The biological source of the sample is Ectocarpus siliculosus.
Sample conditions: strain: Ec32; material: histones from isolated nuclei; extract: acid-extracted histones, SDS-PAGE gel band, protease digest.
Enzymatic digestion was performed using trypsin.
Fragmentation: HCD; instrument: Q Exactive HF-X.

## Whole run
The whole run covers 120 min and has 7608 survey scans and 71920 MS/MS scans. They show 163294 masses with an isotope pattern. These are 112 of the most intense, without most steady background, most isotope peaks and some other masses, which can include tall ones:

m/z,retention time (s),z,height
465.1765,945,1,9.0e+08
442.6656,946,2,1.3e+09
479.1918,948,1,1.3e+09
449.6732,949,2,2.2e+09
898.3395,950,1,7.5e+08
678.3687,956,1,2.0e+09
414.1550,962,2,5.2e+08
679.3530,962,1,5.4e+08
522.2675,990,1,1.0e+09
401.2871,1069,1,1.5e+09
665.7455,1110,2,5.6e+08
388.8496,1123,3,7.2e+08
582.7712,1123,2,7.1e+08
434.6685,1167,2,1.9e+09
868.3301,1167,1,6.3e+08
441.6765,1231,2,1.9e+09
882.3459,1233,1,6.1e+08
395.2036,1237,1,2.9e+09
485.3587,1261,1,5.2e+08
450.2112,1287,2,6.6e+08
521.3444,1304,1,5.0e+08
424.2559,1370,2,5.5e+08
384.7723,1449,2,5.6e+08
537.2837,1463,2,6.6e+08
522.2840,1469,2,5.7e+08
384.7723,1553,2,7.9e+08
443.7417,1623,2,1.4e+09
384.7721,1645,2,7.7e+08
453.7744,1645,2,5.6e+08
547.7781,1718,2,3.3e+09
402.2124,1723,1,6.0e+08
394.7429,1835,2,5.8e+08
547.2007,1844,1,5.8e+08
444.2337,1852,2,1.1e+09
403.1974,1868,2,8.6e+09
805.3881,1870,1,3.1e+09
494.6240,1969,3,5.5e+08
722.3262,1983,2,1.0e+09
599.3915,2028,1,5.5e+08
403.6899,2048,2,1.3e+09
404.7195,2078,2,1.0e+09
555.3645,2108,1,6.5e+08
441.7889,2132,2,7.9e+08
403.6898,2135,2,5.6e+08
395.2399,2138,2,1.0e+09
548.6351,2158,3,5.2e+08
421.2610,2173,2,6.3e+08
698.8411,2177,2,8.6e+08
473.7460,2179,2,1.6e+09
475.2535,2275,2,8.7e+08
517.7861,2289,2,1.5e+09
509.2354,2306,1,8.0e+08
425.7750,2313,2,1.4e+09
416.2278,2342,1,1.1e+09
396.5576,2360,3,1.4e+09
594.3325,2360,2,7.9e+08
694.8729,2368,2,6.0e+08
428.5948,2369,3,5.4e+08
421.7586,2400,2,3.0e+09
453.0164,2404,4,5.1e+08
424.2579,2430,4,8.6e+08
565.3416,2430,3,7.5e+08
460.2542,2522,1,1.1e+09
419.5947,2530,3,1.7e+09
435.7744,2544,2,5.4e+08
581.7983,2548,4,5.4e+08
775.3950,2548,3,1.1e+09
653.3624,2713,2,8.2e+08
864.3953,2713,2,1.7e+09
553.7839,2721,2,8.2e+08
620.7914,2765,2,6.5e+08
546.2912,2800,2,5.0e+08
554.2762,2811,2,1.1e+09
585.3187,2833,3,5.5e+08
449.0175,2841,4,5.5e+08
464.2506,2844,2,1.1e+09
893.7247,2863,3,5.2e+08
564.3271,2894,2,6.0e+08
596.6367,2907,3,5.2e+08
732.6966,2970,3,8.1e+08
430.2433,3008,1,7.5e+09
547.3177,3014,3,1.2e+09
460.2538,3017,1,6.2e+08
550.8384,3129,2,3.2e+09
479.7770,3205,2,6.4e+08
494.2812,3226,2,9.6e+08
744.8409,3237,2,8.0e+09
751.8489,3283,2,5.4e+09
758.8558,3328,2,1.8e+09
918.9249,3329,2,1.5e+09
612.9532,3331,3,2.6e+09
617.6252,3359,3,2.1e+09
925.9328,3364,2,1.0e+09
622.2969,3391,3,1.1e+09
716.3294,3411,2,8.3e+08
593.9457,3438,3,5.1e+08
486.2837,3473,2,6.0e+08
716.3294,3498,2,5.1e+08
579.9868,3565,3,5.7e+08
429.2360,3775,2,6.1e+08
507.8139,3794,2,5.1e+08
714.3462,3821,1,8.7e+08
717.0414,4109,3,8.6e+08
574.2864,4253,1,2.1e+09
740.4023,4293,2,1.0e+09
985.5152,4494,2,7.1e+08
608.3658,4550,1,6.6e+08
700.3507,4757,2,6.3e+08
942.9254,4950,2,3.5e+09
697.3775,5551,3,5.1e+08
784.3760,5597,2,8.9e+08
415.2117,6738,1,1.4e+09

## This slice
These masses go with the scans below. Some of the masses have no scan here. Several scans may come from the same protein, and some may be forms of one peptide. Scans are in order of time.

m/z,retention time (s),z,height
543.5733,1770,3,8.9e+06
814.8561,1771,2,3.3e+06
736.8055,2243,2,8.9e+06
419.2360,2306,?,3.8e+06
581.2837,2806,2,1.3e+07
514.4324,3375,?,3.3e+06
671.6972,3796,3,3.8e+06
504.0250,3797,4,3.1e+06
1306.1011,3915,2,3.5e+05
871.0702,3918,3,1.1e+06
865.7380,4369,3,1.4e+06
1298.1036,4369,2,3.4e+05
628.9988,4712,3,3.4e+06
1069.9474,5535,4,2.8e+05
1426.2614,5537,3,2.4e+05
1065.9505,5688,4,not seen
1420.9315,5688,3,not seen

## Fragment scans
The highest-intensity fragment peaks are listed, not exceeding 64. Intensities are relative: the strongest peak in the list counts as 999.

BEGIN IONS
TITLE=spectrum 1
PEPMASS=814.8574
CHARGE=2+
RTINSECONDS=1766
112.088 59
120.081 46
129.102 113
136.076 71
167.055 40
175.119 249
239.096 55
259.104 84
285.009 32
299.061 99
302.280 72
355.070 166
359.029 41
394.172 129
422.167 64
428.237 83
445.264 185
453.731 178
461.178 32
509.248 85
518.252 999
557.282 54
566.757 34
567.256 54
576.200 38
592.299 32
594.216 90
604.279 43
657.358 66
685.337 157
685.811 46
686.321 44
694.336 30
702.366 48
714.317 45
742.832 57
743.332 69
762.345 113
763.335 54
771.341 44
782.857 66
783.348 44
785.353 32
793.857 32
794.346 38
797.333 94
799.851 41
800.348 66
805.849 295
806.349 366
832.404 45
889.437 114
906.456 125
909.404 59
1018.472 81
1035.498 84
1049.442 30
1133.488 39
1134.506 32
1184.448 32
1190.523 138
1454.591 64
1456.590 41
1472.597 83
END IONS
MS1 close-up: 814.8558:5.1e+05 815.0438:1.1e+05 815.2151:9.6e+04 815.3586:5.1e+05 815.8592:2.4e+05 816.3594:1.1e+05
Putative IDs:
- SGGGYGDEGFGAEGGRR (0.99)
From: 30S ribosomal protein S1 (Esi_0038_0064, D8LLY2)
Marked peaks:
- Imm-R-NH3, 112.088
- Imm-F, 120.081
- Imm-Y, 136.076
- y1, 175.119
- b4, 259.104
- a5, 394.172
- b5, 422.167
- y4-NH3, 428.237
- y4, 445.264
- y9^2, 453.731
- b6-H2O, 461.178
- y10-H2O^2, 509.248
- y10^2, 518.252
- y5-NH3, 557.282
- y11-H2O^2, 566.757
- y11-NH3^2, 567.256
- b7-H2O, 576.200
- b7, 594.216
- y12^2, 604.279
- y7-NH3, 685.337
- y13^2, 685.811
- y7, 702.366
- y14^2, 714.317
- y15^2, 742.832
- y15^2 M+1, 743.332
- y16^2, 771.341
- precursor-H2O^2, 805.849
- precursor-NH3^2, 806.349
- y8-NH3, 832.404
- y9, 906.456
- y10-NH3, 1018.472
- y10, 1035.498
- y11-NH3, 1133.488
- b13, 1184.448
- y12-NH3, 1190.523
- b16, 1454.591

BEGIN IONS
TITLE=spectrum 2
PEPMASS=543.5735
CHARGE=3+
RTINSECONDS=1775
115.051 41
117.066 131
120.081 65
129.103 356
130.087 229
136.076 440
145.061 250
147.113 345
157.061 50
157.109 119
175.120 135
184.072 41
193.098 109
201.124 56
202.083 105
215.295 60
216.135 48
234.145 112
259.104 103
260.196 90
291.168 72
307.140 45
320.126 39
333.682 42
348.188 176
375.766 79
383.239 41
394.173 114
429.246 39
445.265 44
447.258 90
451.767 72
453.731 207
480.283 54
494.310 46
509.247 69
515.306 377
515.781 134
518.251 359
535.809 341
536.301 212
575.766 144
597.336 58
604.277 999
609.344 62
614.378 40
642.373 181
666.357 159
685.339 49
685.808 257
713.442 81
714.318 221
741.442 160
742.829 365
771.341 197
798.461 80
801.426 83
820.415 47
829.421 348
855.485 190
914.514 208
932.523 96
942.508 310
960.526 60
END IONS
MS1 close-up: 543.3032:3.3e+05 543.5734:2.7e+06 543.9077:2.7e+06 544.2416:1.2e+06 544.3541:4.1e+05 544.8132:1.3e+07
The same neutral mass as scan 1, in a different charge state and at about the same time. The peaks in common include that scan's y4, y9^2, y10^2, y12^2, y13^2, y14^2, y15^2 and y16^2.
Putative IDs:
- SGGGYGDEGFGAEGGRR (0.99)
From: 30S ribosomal protein S1 (Esi_0038_0064, D8LLY2)
Marked peaks:
- int(GG), 115.051
- a2, 117.066
- Imm-F, 120.081
- Imm-Y, 136.076
- b2, 145.061
- y1-H2O, 157.109
- y1, 175.120
- b3-H2O, 184.072
- b3, 202.083
- b4, 259.104
- y4, 445.265
- y9^2, 453.731
- y10-H2O^2, 509.247
- y10^2, 518.251
- y11^2, 575.766
- y12^2, 604.277
- y7-NH3, 685.339
- y13^2, 685.808
- y14^2, 714.318
- y15^2, 742.829
- y16^2, 771.341

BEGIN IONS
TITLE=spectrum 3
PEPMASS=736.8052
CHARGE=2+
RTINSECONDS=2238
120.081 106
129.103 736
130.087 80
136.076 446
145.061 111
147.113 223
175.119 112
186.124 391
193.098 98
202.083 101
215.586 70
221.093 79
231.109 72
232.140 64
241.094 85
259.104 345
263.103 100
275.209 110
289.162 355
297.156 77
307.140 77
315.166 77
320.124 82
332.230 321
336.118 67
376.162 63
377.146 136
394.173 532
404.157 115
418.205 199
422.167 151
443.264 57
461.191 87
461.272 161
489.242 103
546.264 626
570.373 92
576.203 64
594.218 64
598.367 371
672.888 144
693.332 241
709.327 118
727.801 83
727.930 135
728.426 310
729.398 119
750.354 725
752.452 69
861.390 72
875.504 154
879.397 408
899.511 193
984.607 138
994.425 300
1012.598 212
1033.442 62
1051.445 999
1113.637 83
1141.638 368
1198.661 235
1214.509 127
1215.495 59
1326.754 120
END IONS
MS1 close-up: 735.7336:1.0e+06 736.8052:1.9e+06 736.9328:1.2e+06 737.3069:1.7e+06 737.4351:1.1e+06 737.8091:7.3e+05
Compared with scan 2, the neutral mass is about 156.10 Da lighter. Recurring here: scan 2's b2, b3, b4 and y1. Moved by the same mass: that scan's y4 to 289.162 (y3 here).
Putative IDs:
- SGGGYGDEGFGAEGGR (0.99)
From: 30S ribosomal protein S1 (Esi_0038_0064, D8LLY2)
Marked peaks:
- Imm-F, 120.081
- Imm-Y, 136.076
- b2, 145.061
- y1, 175.119
- int(GY-CO), 193.098
- b3, 202.083
- int(GY), 221.093
- a4, 231.109
- y2, 232.140
- b4-H2O, 241.094
- b4, 259.104
- y3, 289.162
- int(YGD), 336.118
- a5, 394.173
- b5-H2O, 404.157
- y4, 418.205
- b5, 422.167
- y5, 489.242
- y6, 546.264
- b7-H2O, 576.203
- b7, 594.218
- y7, 693.332
- precursor-H2O^2, 727.801
- y8, 750.354
- y9-H2O, 861.390
- y9, 879.397
- y10, 994.425
- y11-H2O, 1033.442
- y11, 1051.445
- y12, 1214.509
Likely interfering peptide: RLQTVPGFIEGKK/2 at m/z 736.93, with y1 147.113, y2 275.209, y3 332.230, y4 461.272, b5 598.367, y8 875.504, b8 899.511, b9 1012.598, b10 1141.638, b11 1198.661, b12 1326.754

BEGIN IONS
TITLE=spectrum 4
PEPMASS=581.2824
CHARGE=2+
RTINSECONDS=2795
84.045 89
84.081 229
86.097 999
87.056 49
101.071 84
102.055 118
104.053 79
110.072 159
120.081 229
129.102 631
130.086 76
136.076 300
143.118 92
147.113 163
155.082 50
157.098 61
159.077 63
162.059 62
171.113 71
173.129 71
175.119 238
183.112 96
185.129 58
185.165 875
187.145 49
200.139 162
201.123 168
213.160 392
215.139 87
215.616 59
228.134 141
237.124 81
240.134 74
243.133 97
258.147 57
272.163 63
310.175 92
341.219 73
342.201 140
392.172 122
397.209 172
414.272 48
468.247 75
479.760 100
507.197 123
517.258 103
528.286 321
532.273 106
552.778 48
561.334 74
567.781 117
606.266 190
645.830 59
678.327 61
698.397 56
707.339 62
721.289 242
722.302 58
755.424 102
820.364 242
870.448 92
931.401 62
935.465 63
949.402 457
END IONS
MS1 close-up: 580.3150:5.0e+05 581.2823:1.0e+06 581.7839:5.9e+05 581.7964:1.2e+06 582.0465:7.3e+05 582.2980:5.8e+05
Putative IDs:
- VIEVDVDNCR (0.99)
From: 30S ribosomal protein S1 (Esi_0038_0064, D8LLY2)
Marked peaks:
- Imm-E-H2O, 84.045
- Imm-L/I, 86.097
- Imm-N, 87.056
- Imm-E, 102.055
- y1, 175.119
- a2, 185.165
- b2, 213.160
- int(IE-CO), 215.139
- int(IE), 243.133
- b3, 342.201
- y3, 392.172
- y4, 507.197
- y5, 606.266
- y6, 721.289
- y7, 820.364
- y8-H2O, 931.401
- y8, 949.402

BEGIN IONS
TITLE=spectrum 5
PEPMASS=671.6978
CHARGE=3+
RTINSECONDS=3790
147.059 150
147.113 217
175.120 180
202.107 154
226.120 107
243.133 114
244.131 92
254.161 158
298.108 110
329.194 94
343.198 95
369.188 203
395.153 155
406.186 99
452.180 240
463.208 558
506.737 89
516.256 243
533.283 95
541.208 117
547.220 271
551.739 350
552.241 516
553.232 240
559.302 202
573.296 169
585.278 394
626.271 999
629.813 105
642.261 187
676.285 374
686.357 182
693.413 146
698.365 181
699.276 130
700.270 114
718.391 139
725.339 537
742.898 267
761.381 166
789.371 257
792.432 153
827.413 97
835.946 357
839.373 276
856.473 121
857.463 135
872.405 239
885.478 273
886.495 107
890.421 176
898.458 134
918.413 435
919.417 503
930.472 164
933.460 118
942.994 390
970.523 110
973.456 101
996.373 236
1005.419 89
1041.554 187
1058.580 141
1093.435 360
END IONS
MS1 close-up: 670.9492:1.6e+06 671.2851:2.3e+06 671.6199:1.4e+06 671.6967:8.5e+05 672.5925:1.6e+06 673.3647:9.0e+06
Putative IDs:
- KDVSVLLGRDPDEFIPGR (0.99)
From: 30S ribosomal protein S1 (Esi_0038_0064, D8LLY2)
Marked peaks:
- y1, 175.120
- b2-H2O, 226.120
- b2, 244.131
- y3, 329.194
- b3, 343.198
- y11^2, 629.813
- y12^2, 686.357
- y6, 718.391
- y13^2, 742.898
- y14^2, 792.432
- y15^2, 835.946
- y16^2, 885.478
- y8, 930.472
- y17^2, 942.994

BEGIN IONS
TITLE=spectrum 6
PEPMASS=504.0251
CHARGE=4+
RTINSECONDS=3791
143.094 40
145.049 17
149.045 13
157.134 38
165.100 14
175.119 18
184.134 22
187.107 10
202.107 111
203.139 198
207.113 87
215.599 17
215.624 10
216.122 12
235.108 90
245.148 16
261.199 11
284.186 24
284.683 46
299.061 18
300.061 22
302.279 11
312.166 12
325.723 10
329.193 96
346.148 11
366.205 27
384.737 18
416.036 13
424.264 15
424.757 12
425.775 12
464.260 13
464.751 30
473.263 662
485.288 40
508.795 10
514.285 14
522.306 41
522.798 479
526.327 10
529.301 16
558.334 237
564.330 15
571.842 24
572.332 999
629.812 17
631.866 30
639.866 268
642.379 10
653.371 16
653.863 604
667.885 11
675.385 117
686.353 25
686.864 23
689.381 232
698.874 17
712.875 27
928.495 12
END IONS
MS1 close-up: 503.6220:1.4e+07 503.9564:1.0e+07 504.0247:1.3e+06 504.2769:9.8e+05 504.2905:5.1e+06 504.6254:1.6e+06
Same neutral mass as scan 5, at another charge and at about the same time. The peaks in common include that scan's y1, y3, y11^2 and y12^2.
Putative IDs:
- KDVSVLLGRDPDEFIPGR (0.90)
From: 30S ribosomal protein S1 (Esi_0038_0064, D8LLY2)
Marked peaks:
- y3^2, 165.100
- y1, 175.119
- y3-NH3, 312.166
- y3, 329.193
- y4-H2O, 424.264
- b5, 529.301
- y11^2, 629.812
- b6, 642.379
- y12^2, 686.353
- b13^2, 712.875

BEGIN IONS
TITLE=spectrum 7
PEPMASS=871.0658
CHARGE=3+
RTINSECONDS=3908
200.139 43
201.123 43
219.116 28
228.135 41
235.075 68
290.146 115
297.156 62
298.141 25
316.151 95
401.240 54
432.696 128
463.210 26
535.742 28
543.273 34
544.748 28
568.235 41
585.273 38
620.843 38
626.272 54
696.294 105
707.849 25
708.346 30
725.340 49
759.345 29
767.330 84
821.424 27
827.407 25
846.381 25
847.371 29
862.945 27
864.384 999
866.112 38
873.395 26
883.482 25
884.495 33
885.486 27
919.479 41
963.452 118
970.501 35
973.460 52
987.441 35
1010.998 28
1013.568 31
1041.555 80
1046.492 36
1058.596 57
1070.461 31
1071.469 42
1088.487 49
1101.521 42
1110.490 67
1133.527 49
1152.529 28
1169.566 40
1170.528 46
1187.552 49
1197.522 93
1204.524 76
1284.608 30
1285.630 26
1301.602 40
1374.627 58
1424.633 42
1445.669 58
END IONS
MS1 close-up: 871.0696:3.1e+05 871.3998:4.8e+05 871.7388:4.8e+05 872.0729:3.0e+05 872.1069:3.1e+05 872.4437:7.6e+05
Putative IDs:
- ISDINTDNNTVNLSM(ox)VPAGAYDDR (0.99)
From: 30S ribosomal protein S1 (Esi_0038_0064, D8LLY2)
Marked peaks:
- int(IN-CO), 200.139
- b2, 201.123
- int(IN), 228.135
- int(SM(ox)), 235.075
- y2, 290.146
- int(PAGA), 297.156
- b3-H2O, 298.141
- b3, 316.151
- y8^2, 432.696
- b5, 543.273
- y4, 568.235
- y6, 696.294
- b7, 759.345
- y7, 767.330
- y8-H2O, 846.381
- y8, 864.384
- b8, 873.395
- y9, 963.452
- b9, 987.441
- y10-CH4SO, 1046.492
- b10, 1088.487
- y10, 1110.490
- y11-CH4SO, 1133.527
- b11-NH3, 1170.528
- b11, 1187.552
- y11, 1197.522
- b12, 1301.602
- y13, 1424.633

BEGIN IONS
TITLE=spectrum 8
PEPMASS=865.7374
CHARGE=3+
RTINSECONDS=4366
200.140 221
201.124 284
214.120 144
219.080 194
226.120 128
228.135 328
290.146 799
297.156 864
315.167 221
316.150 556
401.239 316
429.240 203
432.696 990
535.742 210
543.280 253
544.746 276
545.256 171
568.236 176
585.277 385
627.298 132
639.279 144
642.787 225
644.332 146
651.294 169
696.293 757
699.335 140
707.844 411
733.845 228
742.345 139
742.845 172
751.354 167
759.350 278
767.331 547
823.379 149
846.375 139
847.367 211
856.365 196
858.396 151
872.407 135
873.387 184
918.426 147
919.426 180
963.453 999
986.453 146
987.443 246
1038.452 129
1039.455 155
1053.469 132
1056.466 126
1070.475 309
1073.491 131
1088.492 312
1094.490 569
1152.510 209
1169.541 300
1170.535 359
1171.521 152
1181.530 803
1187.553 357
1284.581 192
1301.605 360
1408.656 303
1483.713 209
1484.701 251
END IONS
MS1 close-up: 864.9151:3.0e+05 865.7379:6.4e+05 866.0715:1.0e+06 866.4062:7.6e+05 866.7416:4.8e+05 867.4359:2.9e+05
Compared with scan 7, this peptide measures about 15.99 Da lighter. The peaks in common include that scan's b11, b12, y2, y4, y6, y7, y8^2 and y9. Shifted by that mass: that scan's y10 to 1094.490, y11 to 1181.530, y13 to 1408.656.
Putative IDs:
- ISDINTDNNTVNLSMVPAGAYDDR (0.99)
From: 30S ribosomal protein S1 (Esi_0038_0064, D8LLY2)
Marked peaks:
- int(IN-CO), 200.140
- b2, 201.124
- int(VN), 214.120
- int(SM), 219.080
- int(PAG), 226.120
- int(IN), 228.135
- y2, 290.146
- int(PAGA), 297.156
- int(NTV), 315.167
- b3, 316.150
- a4, 401.239
- b4, 429.240
- y8^2, 432.696
- b5, 543.280
- y4, 568.236
- b6-NH3, 627.298
- y5, 639.279
- b6, 644.332
- y6, 696.293
- b7, 759.350
- y7, 767.331
- y8-H2O, 846.375
- y8-NH3, 847.367
- b8-NH3, 856.365
- b8, 873.387
- y9, 963.453
- b9, 987.443
- b10-H2O, 1070.475
- b10, 1088.492
- y10, 1094.490
- b11-H2O, 1169.541
- b11-NH3, 1170.535
- y11, 1181.530
- b11, 1187.553
- b12-NH3, 1284.581
- b12, 1301.605
- y13, 1408.656
- b14-H2O, 1483.713
- b14-NH3, 1484.701

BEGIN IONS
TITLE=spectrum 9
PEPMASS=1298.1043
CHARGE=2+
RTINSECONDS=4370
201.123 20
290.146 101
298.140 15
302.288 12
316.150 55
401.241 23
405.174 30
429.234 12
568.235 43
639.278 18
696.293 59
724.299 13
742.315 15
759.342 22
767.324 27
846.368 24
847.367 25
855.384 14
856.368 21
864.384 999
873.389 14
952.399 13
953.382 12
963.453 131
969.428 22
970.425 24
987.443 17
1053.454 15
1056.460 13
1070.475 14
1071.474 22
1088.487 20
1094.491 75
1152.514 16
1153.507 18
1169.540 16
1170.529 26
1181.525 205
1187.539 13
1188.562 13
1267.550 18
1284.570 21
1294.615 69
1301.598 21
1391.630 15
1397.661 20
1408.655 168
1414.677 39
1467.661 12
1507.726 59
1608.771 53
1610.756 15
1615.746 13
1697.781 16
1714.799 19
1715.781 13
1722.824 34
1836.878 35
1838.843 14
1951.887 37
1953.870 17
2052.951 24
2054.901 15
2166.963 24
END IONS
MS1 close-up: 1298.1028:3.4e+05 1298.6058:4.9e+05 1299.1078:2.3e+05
The same neutral mass as scan 8, at another charge and at about the same time. Shared peaks include that scan's y4, y5, y6, y7, y9, y10, y11 and y13.
Putative IDs:
- ISDINTDNNTVNLSMVPAGAYDDR (0.99)
From: 30S ribosomal protein S1 (Esi_0038_0064, D8LLY2)
Marked peaks:
- b2, 201.123
- y2, 290.146
- b3-H2O, 298.140
- b3, 316.150
- a4, 401.241
- y3, 405.174
- b4, 429.234
- y4, 568.235
- y5, 639.278
- y6, 696.293
- b7-NH3, 742.315
- b7, 759.342
- y7, 767.324
- y8-H2O, 846.368
- y8-NH3, 847.367
- b8-H2O, 855.384
- b8-NH3, 856.368
- y8, 864.384
- b8, 873.389
- y9, 963.453
- b9-H2O, 969.428
- b9-NH3, 970.425
- b9, 987.443
- b10-H2O, 1070.475
- b10-NH3, 1071.474
- b10, 1088.487
- y10, 1094.491
- b11-H2O, 1169.540
- b11-NH3, 1170.529
- y11, 1181.525
- b11, 1187.539
- b12-NH3, 1284.570
- y12, 1294.615
- b12, 1301.598
- y13-NH3, 1391.630
- b13-NH3, 1397.661
- y13, 1408.655
- b13, 1414.677
- y14, 1507.726
- y15, 1608.771
- b15-NH3, 1615.746
- b16-NH3, 1714.799
- y16, 1722.824
- y17, 1836.878
- y18, 1951.887
- y19, 2052.951
- y20, 2166.963

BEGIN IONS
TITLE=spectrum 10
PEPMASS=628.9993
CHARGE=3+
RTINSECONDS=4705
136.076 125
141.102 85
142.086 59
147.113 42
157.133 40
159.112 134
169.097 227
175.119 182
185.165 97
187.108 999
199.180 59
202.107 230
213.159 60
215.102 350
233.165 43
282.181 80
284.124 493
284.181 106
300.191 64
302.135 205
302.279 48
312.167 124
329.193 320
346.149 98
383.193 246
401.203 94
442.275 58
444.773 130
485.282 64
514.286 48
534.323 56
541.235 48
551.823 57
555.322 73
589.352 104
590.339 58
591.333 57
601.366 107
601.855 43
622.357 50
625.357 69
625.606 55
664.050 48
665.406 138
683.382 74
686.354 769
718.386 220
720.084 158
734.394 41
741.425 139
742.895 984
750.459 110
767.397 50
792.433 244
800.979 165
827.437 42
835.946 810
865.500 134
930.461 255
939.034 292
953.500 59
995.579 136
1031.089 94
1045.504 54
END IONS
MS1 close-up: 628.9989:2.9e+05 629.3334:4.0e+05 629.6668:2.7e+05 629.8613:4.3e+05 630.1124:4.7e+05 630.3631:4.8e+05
Against scan 6, the neutral mass is about 128.10 Da lighter. Shared peaks include that scan's y1, y3 and y12^2. Moved by the same mass: scan 6's b5 to 401.203 (b4 here), b6 to 514.286 (b5 here).
Putative IDs:
- DVSVLLGRDPDEFIPGR (0.99)
From: 30S ribosomal protein S1 (Esi_0038_0064, D8LLY2)
Marked peaks:
- y1, 175.119
- int(VL-CO), 185.165
- a2, 187.108
- int(VL), 213.159
- b2, 215.102
- int(SVL-H2O), 282.181
- b3-H2O, 284.124
- int(SVL), 300.191
- b3, 302.135
- y3-NH3, 312.167
- y3, 329.193
- b4-H2O, 383.193
- b4, 401.203
- y4, 442.275
- b5, 514.286
- y5, 589.352
- y12^2, 686.354
- y6, 718.386
- y13^2, 742.895
- y14^2, 792.433
- y15^2, 835.946
- y8, 930.461
- y9, 1045.504

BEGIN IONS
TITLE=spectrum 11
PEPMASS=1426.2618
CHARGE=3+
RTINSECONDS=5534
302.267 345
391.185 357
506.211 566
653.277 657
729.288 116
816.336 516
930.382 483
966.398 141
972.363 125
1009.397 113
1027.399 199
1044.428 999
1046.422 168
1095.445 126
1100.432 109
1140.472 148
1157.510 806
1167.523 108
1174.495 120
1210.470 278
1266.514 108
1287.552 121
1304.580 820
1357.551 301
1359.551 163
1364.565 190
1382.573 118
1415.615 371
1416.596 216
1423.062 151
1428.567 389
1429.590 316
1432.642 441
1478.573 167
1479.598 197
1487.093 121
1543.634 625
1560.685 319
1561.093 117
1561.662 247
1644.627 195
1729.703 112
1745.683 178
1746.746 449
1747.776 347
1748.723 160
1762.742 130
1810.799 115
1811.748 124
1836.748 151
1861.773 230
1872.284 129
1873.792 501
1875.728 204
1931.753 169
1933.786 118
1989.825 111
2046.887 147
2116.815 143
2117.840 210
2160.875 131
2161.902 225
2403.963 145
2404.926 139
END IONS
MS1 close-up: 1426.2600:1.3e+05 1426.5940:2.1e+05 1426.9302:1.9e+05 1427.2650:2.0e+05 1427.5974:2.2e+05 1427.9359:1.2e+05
Putative IDs:
- GGM(ox)DSAAFGREDFADTTQGGEGGGGADWQQFLNNYFDDKE (0.99)
From: 30S ribosomal protein S1 (Esi_0038_0064, D8LLY2)
Marked peaks:
- y3, 391.185
- y4, 506.211
- y5, 653.277
- y6, 816.336
- y7, 930.382
- b10, 966.398
- y8-NH3, 1027.399
- y8, 1044.428
- b11, 1095.445
- y9-NH3, 1140.472
- y9, 1157.510
- b12, 1210.470
- y23^2, 1266.514
- y10-NH3, 1287.552
- y10, 1304.580
- b13, 1357.551
- y11-NH3, 1415.615
- y26-NH3^2, 1416.596
- b29^2, 1423.062
- b14, 1428.567
- y11, 1432.642
- b30-NH3^2, 1478.573
- b15-CH4SO, 1479.598
- b30^2, 1487.093
- b15, 1543.634
- y12, 1560.685
- b16, 1644.627
- b17, 1745.683
- y13, 1746.746
- y32^2, 1762.742
- y14, 1861.773
- b18, 1873.792
- y16, 1989.825
- y17, 2046.887
- b21, 2116.815
- y19, 2160.875
- y22, 2403.963

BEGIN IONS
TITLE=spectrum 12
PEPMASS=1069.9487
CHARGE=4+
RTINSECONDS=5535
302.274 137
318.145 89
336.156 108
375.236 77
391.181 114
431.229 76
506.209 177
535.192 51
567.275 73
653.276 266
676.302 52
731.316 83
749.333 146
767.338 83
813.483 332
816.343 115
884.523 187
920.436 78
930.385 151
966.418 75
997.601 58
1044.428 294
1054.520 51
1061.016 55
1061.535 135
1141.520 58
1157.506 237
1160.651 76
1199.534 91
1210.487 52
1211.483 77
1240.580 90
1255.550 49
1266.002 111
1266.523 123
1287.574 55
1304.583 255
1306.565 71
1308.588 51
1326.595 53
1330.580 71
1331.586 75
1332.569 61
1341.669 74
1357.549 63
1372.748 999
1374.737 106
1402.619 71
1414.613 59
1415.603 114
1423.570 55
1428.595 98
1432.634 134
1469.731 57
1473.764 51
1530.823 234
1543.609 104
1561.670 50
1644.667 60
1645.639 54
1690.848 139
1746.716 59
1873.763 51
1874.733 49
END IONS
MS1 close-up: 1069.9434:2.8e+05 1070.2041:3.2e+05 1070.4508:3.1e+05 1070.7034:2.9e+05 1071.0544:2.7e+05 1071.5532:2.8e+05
Same neutral mass as scan 11, in a different charge state and at about the same time. Shared peaks include scan 11's y5, y6, y7, y8, y9, y10, y11 and y23^2.
Putative IDs:
- GGM(ox)DSAAFGREDFADTTQGGEGGGGADWQQFLNNYFDDKE (0.90)
From: 30S ribosomal protein S1 (Esi_0038_0064, D8LLY2)
Marked peaks:
- y3, 391.181
- y4, 506.209
- b6, 535.192
- y5, 653.276
- y6, 816.343
- y7, 930.385
- b10, 966.418
- y8, 1044.428
- y9, 1157.506
- b12, 1210.487
- b12 M+1, 1211.483
- b27^2, 1266.002
- y23^2, 1266.523
- y10-NH3, 1287.574
- y10, 1304.583
- b13, 1357.549
- y11-H2O, 1414.613
- y11-NH3, 1415.603
- b14, 1428.595
- y11, 1432.634
- b15, 1543.609
- b16, 1644.667
- b18, 1873.763

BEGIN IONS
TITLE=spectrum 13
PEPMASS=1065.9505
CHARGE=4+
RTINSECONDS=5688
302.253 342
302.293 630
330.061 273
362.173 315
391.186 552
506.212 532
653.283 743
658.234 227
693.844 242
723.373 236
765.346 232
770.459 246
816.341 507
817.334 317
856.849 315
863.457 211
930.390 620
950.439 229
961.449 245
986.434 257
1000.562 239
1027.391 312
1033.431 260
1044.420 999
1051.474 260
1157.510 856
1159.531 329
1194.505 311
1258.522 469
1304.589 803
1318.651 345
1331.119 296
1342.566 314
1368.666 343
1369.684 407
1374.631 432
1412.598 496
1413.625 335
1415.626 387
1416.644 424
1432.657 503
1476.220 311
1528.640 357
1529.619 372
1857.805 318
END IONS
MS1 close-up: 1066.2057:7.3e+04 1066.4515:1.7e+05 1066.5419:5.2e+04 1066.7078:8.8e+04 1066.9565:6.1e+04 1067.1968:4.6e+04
Compared with scan 11, the neutral mass is about 15.99 Da lighter. Shared peaks include that scan's y4, y5, y6, y7, y8, y9, y10 and y11. Moved by the same mass: scan 11's b12 to 1194.505, b14 to 1412.598, b18 to 1857.805.
Putative IDs:
- GGMDSAAFGREDFADTTQGGEGGGGADWQQFLNNYFDDKE (0.90)
From: 30S ribosomal protein S1 (Esi_0038_0064, D8LLY2)
Marked peaks:
- y3, 391.186
- y4, 506.212
- y5, 653.283
- y6, 816.341
- b17-NH3^2, 856.849
- y7, 930.390
- b10, 950.439
- y16-H2O^2, 986.434
- y8-NH3, 1027.391
- y8, 1044.420
- y9, 1157.510
- b12, 1194.505
- y10, 1304.589
- b28-NH3^2, 1342.566
- b14, 1412.598
- y11-NH3, 1415.626
- y11, 1432.657
- b18, 1857.805

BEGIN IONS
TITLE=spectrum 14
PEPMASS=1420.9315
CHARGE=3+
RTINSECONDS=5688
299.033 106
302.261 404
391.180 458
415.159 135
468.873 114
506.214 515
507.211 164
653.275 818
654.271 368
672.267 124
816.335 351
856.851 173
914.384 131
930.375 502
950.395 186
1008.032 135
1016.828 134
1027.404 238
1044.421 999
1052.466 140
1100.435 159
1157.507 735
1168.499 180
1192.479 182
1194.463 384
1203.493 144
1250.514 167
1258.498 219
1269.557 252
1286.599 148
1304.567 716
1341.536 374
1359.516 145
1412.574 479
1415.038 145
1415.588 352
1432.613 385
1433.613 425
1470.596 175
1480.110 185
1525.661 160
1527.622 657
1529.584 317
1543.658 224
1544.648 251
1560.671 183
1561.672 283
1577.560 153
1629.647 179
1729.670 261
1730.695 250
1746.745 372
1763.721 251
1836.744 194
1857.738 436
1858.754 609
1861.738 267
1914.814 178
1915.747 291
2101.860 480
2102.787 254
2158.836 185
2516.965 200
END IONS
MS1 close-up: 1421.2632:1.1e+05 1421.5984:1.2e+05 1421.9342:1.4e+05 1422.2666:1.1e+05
The same neutral mass as scan 13, at another charge and at about the same time. Recurring here: that scan's y3, y4, y5, y6, y7, y8, y9 and y10.
Putative IDs:
- GGMDSAAFGREDFADTTQGGEGGGGADWQQFLNNYFDDKE (0.90)
From: 30S ribosomal protein S1 (Esi_0038_0064, D8LLY2)
Marked peaks:
- y3, 391.180
- y4, 506.214
- y5, 653.275
- y6, 816.335
- b17-NH3^2, 856.851
- y7, 930.375
- b10, 950.395
- y8-NH3, 1027.404
- y8, 1044.421
- y18^2, 1052.466
- y9, 1157.507
- b12, 1194.463
- y10, 1304.567
- b13, 1341.536
- b14, 1412.574
- b29^2, 1415.038
- y11-NH3, 1415.588
- y11, 1432.613
- y11 M+1, 1433.613
- b30-NH3^2, 1470.596
- y28-NH3^2, 1525.661
- b15, 1527.622
- y12-NH3, 1543.658
- y12-NH3 M+1, 1544.648
- y12, 1560.671
- y12 M+1, 1561.672
- b17, 1729.670
- y13, 1746.745
- b18, 1857.738
- b18 M+1, 1858.754
- b19, 1914.814

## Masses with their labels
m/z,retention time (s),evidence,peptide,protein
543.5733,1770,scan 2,SGGGYGDEGFGAEGGRR,30S ribosomal protein S1 (D8LLY2)
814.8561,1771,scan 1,SGGGYGDEGFGAEGGRR,30S ribosomal protein S1 (D8LLY2)
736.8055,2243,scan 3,SGGGYGDEGFGAEGGR,30S ribosomal protein S1 (D8LLY2)
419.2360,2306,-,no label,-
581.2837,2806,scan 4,VIEVDVDNCR,30S ribosomal protein S1 (D8LLY2)
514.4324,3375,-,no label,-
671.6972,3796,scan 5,KDVSVLLGRDPDEFIPGR,30S ribosomal protein S1 (D8LLY2)
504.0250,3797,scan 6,KDVSVLLGRDPDEFIPGR,30S ribosomal protein S1 (D8LLY2)
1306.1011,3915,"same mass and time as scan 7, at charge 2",ISDINTDNNTVNLSM(ox)VPAGAYDDR,30S ribosomal protein S1 (D8LLY2)
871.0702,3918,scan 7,ISDINTDNNTVNLSM(ox)VPAGAYDDR,30S ribosomal protein S1 (D8LLY2)
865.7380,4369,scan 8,ISDINTDNNTVNLSMVPAGAYDDR,30S ribosomal protein S1 (D8LLY2)
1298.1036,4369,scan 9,ISDINTDNNTVNLSMVPAGAYDDR,30S ribosomal protein S1 (D8LLY2)
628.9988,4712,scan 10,DVSVLLGRDPDEFIPGR,30S ribosomal protein S1 (D8LLY2)
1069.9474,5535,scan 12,GGM(ox)DSAAFGREDFADTTQGGEGGGGADWQQFLNNYFDDKE,30S ribosomal protein S1 (D8LLY2)
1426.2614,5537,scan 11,GGM(ox)DSAAFGREDFADTTQGGEGGGGADWQQFLNNYFDDKE,30S ribosomal protein S1 (D8LLY2)
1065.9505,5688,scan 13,GGMDSAAFGREDFADTTQGGEGGGGADWQQFLNNYFDDKE,30S ribosomal protein S1 (D8LLY2)
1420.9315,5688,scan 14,GGMDSAAFGREDFADTTQGGEGGGGADWQQFLNNYFDDKE,30S ribosomal protein S1 (D8LLY2)

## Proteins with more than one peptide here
- Scans 1, 2, 3, 4, 5, 6, 7, 8, 9, 10, 11, 12, 13 and 14: 7 peptides of 30S ribosomal protein S1 (Esi_0038_0064, D8LLY2). These scans cover residues 567-576, 596-613, 661-701 and 710-749 of its 749 residues.